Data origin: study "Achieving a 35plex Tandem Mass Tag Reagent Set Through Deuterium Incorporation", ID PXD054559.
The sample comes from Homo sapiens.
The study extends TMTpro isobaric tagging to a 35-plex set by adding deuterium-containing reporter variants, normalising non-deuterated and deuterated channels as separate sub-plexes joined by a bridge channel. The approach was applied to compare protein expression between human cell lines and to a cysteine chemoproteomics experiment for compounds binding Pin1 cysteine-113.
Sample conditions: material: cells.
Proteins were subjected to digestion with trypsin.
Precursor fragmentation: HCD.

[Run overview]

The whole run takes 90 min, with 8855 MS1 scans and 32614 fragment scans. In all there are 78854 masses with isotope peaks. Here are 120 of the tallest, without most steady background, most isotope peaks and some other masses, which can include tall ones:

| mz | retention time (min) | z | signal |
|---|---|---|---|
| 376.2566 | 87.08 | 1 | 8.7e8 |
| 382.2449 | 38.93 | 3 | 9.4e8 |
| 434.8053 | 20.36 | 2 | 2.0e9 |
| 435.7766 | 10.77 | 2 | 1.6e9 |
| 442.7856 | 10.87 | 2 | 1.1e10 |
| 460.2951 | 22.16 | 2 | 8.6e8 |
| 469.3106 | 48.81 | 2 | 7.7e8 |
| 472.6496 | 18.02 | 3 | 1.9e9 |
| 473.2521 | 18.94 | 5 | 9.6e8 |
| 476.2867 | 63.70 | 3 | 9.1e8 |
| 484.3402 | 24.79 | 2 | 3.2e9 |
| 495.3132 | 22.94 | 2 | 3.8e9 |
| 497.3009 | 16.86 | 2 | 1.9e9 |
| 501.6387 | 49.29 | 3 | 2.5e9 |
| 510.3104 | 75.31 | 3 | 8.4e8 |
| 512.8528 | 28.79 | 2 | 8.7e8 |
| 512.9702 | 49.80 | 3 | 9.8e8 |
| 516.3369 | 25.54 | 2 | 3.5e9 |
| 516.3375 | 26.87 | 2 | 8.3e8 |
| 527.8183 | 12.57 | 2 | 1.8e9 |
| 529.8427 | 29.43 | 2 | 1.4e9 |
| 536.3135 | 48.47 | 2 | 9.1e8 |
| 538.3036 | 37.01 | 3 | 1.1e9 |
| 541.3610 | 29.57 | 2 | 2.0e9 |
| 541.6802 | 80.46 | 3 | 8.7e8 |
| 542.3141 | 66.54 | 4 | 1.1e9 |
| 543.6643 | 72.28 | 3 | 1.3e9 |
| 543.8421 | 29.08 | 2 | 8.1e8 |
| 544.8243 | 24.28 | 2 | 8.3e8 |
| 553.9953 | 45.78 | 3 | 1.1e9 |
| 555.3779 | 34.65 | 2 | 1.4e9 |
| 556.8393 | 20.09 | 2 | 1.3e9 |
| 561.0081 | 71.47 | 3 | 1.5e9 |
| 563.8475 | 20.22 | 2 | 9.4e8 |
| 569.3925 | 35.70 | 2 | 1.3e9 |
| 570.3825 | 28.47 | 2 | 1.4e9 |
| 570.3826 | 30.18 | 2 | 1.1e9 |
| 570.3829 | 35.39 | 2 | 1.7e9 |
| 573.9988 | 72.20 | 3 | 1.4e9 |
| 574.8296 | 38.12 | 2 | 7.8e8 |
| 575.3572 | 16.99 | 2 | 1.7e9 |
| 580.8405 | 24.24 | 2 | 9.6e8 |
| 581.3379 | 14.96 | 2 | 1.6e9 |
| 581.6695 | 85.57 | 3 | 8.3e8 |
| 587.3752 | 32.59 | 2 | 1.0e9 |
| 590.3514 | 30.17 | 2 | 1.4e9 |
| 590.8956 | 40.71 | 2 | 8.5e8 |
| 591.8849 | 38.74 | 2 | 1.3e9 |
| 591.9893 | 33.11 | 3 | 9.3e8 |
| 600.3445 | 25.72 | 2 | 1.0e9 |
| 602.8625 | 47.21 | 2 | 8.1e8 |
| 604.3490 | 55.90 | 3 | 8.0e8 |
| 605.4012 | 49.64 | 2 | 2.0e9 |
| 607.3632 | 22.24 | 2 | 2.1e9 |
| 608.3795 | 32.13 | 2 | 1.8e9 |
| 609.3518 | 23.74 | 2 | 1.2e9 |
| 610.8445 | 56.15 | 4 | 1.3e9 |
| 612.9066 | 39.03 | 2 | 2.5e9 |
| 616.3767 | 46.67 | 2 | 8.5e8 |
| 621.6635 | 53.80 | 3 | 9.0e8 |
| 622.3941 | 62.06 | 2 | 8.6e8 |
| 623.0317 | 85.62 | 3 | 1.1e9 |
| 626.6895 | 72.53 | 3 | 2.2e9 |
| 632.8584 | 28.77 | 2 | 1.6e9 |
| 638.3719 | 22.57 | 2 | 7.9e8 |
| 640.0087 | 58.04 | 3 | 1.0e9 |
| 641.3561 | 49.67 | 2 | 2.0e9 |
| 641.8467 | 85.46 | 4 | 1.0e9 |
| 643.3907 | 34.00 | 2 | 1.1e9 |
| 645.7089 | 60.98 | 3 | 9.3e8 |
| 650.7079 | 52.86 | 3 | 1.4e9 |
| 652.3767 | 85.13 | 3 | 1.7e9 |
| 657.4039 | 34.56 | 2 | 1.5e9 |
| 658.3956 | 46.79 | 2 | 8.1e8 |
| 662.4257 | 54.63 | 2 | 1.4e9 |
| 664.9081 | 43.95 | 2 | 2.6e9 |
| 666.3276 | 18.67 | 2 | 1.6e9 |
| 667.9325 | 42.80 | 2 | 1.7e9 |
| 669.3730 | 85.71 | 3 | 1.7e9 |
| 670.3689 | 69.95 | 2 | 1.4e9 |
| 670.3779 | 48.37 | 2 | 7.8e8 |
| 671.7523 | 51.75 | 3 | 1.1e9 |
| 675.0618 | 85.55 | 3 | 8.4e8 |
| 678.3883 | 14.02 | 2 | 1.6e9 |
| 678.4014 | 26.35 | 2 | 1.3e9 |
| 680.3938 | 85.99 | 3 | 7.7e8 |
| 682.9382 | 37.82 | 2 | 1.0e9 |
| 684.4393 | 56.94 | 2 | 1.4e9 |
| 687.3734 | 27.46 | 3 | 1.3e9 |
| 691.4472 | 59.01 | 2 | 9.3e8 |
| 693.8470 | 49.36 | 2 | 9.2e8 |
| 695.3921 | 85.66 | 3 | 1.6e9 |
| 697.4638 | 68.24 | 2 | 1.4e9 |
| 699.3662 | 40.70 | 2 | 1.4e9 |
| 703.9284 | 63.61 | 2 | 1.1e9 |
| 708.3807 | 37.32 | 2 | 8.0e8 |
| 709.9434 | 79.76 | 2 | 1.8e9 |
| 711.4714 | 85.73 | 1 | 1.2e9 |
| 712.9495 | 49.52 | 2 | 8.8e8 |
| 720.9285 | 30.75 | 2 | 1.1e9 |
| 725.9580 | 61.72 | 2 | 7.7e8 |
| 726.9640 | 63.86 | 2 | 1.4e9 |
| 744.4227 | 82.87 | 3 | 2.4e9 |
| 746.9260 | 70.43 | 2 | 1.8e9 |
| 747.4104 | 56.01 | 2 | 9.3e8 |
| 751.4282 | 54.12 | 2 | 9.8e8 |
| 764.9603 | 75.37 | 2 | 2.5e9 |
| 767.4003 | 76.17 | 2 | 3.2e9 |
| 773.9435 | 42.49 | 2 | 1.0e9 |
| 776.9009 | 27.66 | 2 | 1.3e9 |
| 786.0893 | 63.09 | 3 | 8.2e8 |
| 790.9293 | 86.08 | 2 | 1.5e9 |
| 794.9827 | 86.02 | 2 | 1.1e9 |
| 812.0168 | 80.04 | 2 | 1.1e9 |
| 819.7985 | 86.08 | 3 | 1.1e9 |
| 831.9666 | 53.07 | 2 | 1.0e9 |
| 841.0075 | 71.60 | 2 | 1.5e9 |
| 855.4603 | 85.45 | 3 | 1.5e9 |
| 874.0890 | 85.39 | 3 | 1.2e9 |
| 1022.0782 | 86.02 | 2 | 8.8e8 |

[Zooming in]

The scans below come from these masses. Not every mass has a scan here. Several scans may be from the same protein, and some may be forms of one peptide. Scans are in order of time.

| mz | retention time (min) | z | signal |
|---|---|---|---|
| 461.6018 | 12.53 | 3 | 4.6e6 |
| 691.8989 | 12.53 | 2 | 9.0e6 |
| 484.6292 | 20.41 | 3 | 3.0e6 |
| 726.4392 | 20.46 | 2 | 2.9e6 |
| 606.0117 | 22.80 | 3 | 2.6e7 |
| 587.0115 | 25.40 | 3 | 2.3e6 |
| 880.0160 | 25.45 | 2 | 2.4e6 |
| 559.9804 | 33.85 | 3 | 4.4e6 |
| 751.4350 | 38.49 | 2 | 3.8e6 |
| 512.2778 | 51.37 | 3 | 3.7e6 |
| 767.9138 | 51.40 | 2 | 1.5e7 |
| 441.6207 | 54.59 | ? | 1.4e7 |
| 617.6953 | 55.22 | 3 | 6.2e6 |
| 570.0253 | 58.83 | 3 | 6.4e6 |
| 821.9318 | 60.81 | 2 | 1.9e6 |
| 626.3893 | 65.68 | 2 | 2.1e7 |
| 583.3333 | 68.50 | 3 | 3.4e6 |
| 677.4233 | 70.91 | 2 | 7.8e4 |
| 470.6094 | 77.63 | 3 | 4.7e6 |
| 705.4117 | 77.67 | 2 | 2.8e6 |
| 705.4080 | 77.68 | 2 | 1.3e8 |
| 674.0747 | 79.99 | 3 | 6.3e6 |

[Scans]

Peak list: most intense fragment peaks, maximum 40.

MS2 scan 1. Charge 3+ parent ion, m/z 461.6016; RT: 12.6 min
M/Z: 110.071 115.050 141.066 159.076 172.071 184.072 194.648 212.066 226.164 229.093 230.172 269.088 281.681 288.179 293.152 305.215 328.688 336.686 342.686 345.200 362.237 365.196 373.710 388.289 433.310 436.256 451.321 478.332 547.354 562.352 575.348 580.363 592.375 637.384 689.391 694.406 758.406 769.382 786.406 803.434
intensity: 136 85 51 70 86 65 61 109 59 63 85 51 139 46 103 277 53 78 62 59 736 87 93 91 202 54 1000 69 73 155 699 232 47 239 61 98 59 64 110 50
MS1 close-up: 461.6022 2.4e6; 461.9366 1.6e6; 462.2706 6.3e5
Assignment: (tmtpro)-GVNNGGEK(tmtpro) (high)
Protein: Protein PBDC1 (PBDC1, Q9BVG4)
Marked peaks: 115.05 int(GG), 172.07 int(NG), 226.16 y1²⁺, 229.09 int(NN), 281.68 y2-H2O²⁺, 305.22 intact tag, 362.24 b1, 433.31 a2, 451.32 y1, 547.35 a3, 562.35 y2-H2O, 575.35 b3, 580.36 y2, 637.38 y3, 689.39 b4, 694.41 y4, 786.41 b6-NH3, 803.43 b6

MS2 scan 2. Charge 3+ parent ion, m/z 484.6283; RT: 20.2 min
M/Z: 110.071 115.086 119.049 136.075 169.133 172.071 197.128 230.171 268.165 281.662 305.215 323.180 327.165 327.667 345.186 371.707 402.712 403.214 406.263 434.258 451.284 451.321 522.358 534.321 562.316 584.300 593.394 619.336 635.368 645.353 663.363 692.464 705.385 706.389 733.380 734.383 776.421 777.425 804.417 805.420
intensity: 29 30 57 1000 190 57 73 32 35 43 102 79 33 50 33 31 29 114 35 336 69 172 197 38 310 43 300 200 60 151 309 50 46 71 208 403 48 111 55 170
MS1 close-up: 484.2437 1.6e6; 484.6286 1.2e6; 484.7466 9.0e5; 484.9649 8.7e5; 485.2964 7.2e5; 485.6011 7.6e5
Assignment: (tmtpro)-EQTPVAAK(tmtpro) (high)
Protein: Mitochondrial peptide methionine sulfoxide reductase (MSRA, Q9UJ68)
Marked peaks: 268.17 int(PVA), 305.22 intact tag, 327.17 int(QTP), 406.26 a1, 434.26 b1, 451.32 y1, 522.36 y2, 534.32 a2, 562.32 b2, 593.39 y3, 635.37 a3, 645.35 b3-H2O, 663.36 b3, 692.46 y4

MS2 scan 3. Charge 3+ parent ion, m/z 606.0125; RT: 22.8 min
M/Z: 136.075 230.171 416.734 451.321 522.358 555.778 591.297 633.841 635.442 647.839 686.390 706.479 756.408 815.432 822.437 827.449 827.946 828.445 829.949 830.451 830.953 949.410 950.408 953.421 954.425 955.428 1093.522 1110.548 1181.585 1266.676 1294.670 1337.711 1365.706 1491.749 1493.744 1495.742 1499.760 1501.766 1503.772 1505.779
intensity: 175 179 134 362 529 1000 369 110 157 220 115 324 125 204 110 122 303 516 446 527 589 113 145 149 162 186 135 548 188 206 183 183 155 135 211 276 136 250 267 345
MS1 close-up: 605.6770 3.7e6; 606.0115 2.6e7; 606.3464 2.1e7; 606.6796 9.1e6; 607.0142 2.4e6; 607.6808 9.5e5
Assignment: (tmtpro)-NRQEYDALAK(tmtpro) (high)
Protein: THO complex subunit 7 (THOC7, Q6I9Y2)
Marked peaks: 136.08 immonium Y, 416.73 b4²⁺, 451.32 y1, 522.36 y2, 555.78 b6²⁺, 591.30 b7²⁺, 635.44 y3, 647.84 b8²⁺, 686.39 b3-NH3, 706.48 y4, 815.43 b4-NH3, 1093.52 b6-NH3, 1110.55 b6, 1181.59 b7, 1266.68 a8, 1294.67 b8, 1337.71 a9, 1365.71 b9

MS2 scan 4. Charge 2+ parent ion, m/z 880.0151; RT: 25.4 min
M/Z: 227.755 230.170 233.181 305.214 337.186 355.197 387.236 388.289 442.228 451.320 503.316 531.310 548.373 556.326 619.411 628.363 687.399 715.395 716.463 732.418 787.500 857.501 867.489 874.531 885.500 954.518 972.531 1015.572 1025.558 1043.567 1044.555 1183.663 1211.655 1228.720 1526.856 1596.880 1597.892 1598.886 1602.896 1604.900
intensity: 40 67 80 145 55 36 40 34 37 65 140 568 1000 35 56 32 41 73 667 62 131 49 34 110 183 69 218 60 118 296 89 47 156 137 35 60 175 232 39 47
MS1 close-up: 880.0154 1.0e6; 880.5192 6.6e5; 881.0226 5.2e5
Assignment: (ac)-PEPSK(tmtpro)SAPAPK(tmtpro) (high)
Protein: Histone H2B type 1-N (H2BC15, Q99877) (or a close relative)
Marked peaks: 305.21 intact tag, 337.19 int(APAP), 451.32 y1, 548.37 y2, 619.41 y3, 716.46 y4, 787.50 y5, 857.50 y6-NH3, 867.49 b5-H2O, 874.53 y6, 885.50 b5, 954.52 b6-H2O, 972.53 b6, 1015.57 a7, 1025.56 b7-H2O, 1043.57 b7, 1183.66 a9, 1211.66 b9

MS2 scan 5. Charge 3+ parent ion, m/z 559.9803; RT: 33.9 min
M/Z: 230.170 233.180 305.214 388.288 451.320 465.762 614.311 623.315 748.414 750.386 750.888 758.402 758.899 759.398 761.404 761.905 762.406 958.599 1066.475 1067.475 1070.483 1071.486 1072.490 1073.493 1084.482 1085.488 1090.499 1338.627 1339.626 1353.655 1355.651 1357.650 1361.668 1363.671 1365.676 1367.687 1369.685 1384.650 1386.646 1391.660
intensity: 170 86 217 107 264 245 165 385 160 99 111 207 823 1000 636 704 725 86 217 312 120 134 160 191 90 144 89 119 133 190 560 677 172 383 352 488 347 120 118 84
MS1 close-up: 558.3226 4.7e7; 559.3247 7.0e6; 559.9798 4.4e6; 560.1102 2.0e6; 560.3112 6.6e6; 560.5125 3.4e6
Assignment: (tmtpro)-GWLRAGEERSGR (very low); alternatively (tmtpro)-GGVTEISAADK(tmtpro) and a sodium ion in place of a proton (+21.982 Da), position not fixed by the fragments (very low)
Marked peaks for the leading candidate: 305.21 intact tag

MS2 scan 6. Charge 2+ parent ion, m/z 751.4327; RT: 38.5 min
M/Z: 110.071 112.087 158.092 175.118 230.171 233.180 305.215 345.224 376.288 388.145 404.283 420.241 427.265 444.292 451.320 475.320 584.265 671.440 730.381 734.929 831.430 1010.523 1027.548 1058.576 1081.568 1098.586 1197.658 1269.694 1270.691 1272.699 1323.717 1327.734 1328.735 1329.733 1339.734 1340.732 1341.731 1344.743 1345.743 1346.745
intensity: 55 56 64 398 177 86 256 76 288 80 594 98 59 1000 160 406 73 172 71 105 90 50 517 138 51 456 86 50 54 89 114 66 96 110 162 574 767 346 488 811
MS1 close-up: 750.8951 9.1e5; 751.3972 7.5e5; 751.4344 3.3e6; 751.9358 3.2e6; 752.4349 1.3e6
Assignment: (tmtpro)-VAPVTGNDVGIR (high)
Protein: Syntenin-1 (SDCBP, O00560)
Marked peaks: 112.09 immonium R-NH3, 158.09 y1-NH3, 175.12 y1, 305.22 intact tag, 345.22 y3, 376.29 a1, 388.15 int(TGND), 404.28 b1, 427.27 y4-NH3, 444.29 y4, 475.32 b2, 584.27 int(PVTGND), 671.44 b4, 730.38 y7, 831.43 y8, 1010.52 y10-NH3, 1027.55 y10, 1058.58 b8, 1081.57 y11-NH3, 1098.59 y11

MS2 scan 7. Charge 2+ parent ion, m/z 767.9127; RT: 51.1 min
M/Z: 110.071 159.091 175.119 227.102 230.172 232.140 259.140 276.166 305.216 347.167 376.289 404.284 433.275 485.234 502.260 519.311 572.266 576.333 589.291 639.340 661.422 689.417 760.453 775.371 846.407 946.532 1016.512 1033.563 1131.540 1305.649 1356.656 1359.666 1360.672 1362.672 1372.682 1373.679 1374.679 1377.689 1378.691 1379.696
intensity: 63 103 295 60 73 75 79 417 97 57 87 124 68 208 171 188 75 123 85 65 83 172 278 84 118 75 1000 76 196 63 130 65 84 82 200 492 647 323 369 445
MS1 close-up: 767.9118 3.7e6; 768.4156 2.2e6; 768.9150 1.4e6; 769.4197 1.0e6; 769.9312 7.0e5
Assignment: (tmtpro)-VDGIAWSPETR (high)
Protein: Nucleoporin Nup37 (NUP37, Q8NFH4)
Marked peaks: 159.09 immonium W, 175.12 y1, 227.10 int(PE), 259.14 y2-NH3, 276.17 y2, 305.22 intact tag, 376.29 a1, 404.28 b1, 485.23 y4-NH3, 502.26 y4, 519.31 b2, 572.27 y5-NH3, 576.33 b3, 589.29 y5, 661.42 a4, 689.42 b4, 760.45 b5, 775.37 y6, 846.41 y7, 946.53 b6, 1016.51 y9, 1033.56 b7, 1131.54 y10

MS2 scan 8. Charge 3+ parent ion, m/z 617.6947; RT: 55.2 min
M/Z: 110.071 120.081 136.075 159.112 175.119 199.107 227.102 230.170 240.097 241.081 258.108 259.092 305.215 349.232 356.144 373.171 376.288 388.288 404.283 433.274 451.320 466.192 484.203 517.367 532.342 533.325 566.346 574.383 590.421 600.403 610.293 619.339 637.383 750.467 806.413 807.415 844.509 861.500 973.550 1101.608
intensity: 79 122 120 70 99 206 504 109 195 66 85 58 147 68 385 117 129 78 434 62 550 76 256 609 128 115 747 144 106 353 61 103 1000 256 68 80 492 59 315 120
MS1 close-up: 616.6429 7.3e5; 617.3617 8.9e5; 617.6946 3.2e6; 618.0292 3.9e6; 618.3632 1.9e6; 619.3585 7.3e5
Assignment: (tmtpro)-VLTPEEQLADK(tmtpro) (high)
Protein: Eukaryotic translation initiation factor 3 subunit J (EIF3J, O75822)
Marked peaks: 199.11 int(TP), 227.10 int(PE), 240.10 int(EQ-H2O), 241.08 int(EE-H2O), 258.11 int(EQ), 259.09 int(EE), 305.22 intact tag, 356.14 int(PEE), 376.29 a1, 404.28 b1, 451.32 y1, 484.20 int(PEEQ), 517.37 b2, 566.35 y2, 590.42 a3, 600.40 b3-H2O, 637.38 y3, 750.47 y4, 844.51 b5, 861.50 y5-NH3, 973.55 b6, 1101.61 b7

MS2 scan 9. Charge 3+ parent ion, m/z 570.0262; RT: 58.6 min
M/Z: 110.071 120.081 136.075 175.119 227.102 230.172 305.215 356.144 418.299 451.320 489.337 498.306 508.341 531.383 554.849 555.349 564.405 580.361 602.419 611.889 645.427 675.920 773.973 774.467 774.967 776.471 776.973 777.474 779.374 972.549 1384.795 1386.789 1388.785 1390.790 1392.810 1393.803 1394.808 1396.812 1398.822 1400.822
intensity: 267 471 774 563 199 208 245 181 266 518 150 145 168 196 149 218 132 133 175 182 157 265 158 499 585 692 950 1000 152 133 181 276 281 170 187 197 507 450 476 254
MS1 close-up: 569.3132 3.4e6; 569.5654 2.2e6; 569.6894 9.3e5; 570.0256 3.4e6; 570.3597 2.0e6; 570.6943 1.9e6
Assignment: (tmtpro)-K(tmtpro)EELLQALR (medium)
Protein: Exonuclease 3'-5' domain-containing protein 2 (EXD2, Q9NVH0), if the peptide is right
Marked peaks: 175.12 y1, 305.22 intact tag, 498.31 b3²⁺, 554.85 b4²⁺

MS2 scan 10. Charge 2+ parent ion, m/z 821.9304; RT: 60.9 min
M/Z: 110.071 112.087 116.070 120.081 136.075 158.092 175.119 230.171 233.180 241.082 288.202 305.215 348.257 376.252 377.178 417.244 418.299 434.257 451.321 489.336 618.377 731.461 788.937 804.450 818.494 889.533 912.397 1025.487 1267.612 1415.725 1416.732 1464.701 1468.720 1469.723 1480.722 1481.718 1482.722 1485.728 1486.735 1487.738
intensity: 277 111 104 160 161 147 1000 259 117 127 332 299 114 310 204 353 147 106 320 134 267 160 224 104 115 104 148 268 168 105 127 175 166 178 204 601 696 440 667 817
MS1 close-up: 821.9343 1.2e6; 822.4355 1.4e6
Assignment: (tmtpro)-ALEISAFTESDR (high)
Protein: RNA-binding protein 26 (RBM26, Q5T8P6)
Marked peaks: 112.09 immonium R-NH3, 120.08 immonium F, 158.09 y1-NH3, 175.12 y1, 305.22 intact tag, 348.26 a1, 376.25 b1, 377.18 y3, 489.34 b2, 618.38 b3, 731.46 b4, 818.49 b5, 889.53 b6, 912.40 y8, 1025.49 y9, 1267.61 y11

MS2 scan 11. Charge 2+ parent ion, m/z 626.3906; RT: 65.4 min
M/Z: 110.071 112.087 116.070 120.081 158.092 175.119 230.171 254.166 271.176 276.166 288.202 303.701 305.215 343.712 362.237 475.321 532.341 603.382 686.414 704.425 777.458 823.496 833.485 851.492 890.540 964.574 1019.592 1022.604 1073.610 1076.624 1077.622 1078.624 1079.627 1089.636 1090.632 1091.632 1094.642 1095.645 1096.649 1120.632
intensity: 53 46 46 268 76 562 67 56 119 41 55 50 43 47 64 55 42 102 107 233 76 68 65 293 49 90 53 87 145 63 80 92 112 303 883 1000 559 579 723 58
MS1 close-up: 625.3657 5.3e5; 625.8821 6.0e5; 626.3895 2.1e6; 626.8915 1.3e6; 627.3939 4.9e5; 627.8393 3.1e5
Assignment: (tmtpro)-GLGATFILR (high)
Protein: Large ribosomal subunit protein bL19m (MRPL19, P49406)
Marked peaks: 112.09 immonium R-NH3, 120.08 immonium F, 158.09 y1-NH3, 175.12 y1, 271.18 y2-NH3, 288.20 y2, 305.22 intact tag, 362.24 b1, 475.32 b2, 532.34 b3, 603.38 b4, 686.41 b5-H2O, 704.43 b5, 777.46 y7, 823.50 a6, 833.49 b6-H2O, 851.49 b6, 890.54 y8, 964.57 b7

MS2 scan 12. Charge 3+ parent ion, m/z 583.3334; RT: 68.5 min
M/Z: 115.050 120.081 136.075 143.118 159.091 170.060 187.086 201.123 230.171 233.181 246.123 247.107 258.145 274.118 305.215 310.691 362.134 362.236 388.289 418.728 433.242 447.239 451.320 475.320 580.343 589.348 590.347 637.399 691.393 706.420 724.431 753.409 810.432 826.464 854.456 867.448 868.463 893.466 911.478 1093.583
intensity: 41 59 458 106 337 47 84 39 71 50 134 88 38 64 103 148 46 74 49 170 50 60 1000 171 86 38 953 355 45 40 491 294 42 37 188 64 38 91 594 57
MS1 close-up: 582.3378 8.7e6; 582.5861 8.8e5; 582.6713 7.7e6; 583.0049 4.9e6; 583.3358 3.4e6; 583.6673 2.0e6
Assignment: (tmtpro)-GLDYTGISWK(tmtpro) (high)
Protein: Xaa-Pro aminopeptidase 1 (XPNPEP1, Q9NQW7)
Marked peaks: 136.08 immonium Y, 159.09 immonium W, 201.12 int(IS), 246.12 int(SW-CO), 258.15 int(GIS), 274.12 int(SW), 305.22 intact tag, 310.69 y2-NH3²⁺, 362.24 b1, 451.32 y1, 475.32 b2, 590.35 b3, 637.40 y2, 706.42 y3-H2O, 724.43 y3, 753.41 b4, 826.46 a5, 854.46 b5, 893.47 b6-H2O, 911.48 b6, 1093.58 b8-H2O

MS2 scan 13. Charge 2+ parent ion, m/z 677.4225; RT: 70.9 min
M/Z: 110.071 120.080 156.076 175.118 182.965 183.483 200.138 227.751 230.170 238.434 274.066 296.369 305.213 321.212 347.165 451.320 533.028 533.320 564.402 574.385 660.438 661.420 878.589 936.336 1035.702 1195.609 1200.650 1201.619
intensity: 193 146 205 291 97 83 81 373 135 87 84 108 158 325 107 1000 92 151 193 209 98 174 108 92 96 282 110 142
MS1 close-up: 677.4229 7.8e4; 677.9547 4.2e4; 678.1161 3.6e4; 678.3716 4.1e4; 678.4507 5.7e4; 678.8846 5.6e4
Assignment: no peptide assigned

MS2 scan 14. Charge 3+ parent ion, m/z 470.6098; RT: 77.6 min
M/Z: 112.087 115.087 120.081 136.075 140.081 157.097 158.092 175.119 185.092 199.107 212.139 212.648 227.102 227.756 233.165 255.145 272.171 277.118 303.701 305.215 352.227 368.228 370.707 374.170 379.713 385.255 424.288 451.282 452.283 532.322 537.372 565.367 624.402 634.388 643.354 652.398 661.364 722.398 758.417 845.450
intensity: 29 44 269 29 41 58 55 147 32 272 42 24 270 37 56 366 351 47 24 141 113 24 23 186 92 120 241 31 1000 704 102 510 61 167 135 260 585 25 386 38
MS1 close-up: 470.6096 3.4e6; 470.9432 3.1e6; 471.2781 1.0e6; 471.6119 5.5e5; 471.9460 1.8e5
Assignment: (tmtpro)-FLSPEFIPR (high)
Protein: Large ribosomal subunit protein bL19m (MRPL19, P49406)
Marked peaks: 112.09 immonium R-NH3, 120.08 immonium F, 157.10 int(SP-CO), 158.09 y1-NH3, 175.12 y1, 185.09 int(SP), 199.11 int(PE-CO), 227.10 int(PE), 255.15 y2-NH3, 272.17 y2, 277.12 int(EF), 305.22 intact tag, 368.23 y3-NH3, 370.71 y6-H2O²⁺, 374.17 int(PEF), 379.71 y6²⁺, 385.26 y3, 424.29 a1, 452.28 b1, 532.32 y4, 537.37 a2, 565.37 b2, 624.40 a3, 634.39 b3-H2O, 643.35 y5-H2O, 652.40 b3, 661.36 y5, 758.42 y6, 845.45 y7

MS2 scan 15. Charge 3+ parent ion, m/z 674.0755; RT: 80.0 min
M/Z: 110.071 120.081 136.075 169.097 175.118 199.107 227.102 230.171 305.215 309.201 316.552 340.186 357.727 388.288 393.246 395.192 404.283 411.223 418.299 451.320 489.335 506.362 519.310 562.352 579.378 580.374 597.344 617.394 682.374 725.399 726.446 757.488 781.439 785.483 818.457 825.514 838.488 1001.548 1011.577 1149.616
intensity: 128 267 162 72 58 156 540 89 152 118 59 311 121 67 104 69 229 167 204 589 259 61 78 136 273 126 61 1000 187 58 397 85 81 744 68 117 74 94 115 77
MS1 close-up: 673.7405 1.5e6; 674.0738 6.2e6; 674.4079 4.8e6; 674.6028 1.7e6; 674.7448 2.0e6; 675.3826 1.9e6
Assignment: (tmtpro)-LAQPAPELAVFQK(tmtpro) (high)
Protein: Centriole and centriolar satellite protein OFD1 (OFD1, O75665)
Marked peaks: 120.08 immonium F, 169.10 int(PA), 199.11 int(PE-CO), 227.10 int(PE), 305.22 intact tag, 340.19 int(PEL), 395.19 int(PAPE), 411.22 int(APEL), 418.30 b1, 451.32 y1, 489.34 b2, 562.35 y2-NH3, 579.38 y2, 617.39 b3, 726.45 y3, 757.49 a5, 785.48 b5, 825.51 y4, 1011.58 b7

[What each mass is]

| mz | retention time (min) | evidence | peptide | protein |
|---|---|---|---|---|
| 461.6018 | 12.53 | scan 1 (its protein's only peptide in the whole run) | (tmtpro)-GVNNGGEK(tmtpro) | PBDC1 (rests on one peptide) |
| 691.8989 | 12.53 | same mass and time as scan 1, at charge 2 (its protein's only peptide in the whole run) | (tmtpro)-GVNNGGEK(tmtpro) | PBDC1 (rests on one peptide) |
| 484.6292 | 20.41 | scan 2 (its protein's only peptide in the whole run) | (tmtpro)-EQTPVAAK(tmtpro) | MSRA (rests on one peptide) |
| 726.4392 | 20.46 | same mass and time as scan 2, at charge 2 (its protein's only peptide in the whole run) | (tmtpro)-EQTPVAAK(tmtpro) | MSRA (rests on one peptide) |
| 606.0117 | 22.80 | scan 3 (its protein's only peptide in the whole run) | (tmtpro)-NRQEYDALAK(tmtpro) | THOC7 (rests on one peptide) |
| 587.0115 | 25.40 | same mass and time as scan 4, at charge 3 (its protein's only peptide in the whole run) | (ac)-PEPSK(tmtpro)SAPAPK(tmtpro) | H2BC15 (or a close relative) (rests on one peptide) |
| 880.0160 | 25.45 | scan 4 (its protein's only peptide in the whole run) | (ac)-PEPSK(tmtpro)SAPAPK(tmtpro) | H2BC15 (or a close relative) (rests on one peptide) |
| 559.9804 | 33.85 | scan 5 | (tmtpro)-GWLRAGEERSGR (only a guess) | - |
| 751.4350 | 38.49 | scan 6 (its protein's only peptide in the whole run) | (tmtpro)-VAPVTGNDVGIR | SDCBP (rests on one peptide) |
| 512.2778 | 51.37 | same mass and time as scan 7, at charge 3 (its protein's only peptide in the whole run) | (tmtpro)-VDGIAWSPETR | NUP37 (rests on one peptide) |
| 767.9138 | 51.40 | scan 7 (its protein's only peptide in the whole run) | (tmtpro)-VDGIAWSPETR | NUP37 (rests on one peptide) |
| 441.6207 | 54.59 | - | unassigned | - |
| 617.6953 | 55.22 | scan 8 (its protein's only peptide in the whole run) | (tmtpro)-VLTPEEQLADK(tmtpro) | EIF3J (rests on one peptide) |
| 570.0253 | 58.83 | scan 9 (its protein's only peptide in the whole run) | (tmtpro)-K(tmtpro)EELLQALR (uncertain) | EXD2, if the peptide is right (rests on one peptide) |
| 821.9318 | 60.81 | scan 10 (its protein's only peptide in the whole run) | (tmtpro)-ALEISAFTESDR | RBM26 (rests on one peptide) |
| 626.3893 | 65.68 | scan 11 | (tmtpro)-GLGATFILR | MRPL19 |
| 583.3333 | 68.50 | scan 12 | (tmtpro)-GLDYTGISWK(tmtpro) | XPNPEP1 |
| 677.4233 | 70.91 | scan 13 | unassigned | - |
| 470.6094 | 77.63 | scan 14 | (tmtpro)-FLSPEFIPR | MRPL19 |
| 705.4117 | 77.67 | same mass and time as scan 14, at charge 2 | (tmtpro)-FLSPEFIPR | MRPL19 |
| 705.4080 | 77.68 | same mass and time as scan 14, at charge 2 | (tmtpro)-FLSPEFIPR | MRPL19 |
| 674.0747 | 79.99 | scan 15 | (tmtpro)-LAQPAPELAVFQK(tmtpro) | OFD1 |

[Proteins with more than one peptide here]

- Scans 11 and 14: 2 peptides of Large ribosomal subunit protein bL19m (MRPL19, P49406). These scans cover residues 75-83 and 144-152 of its 292 residues.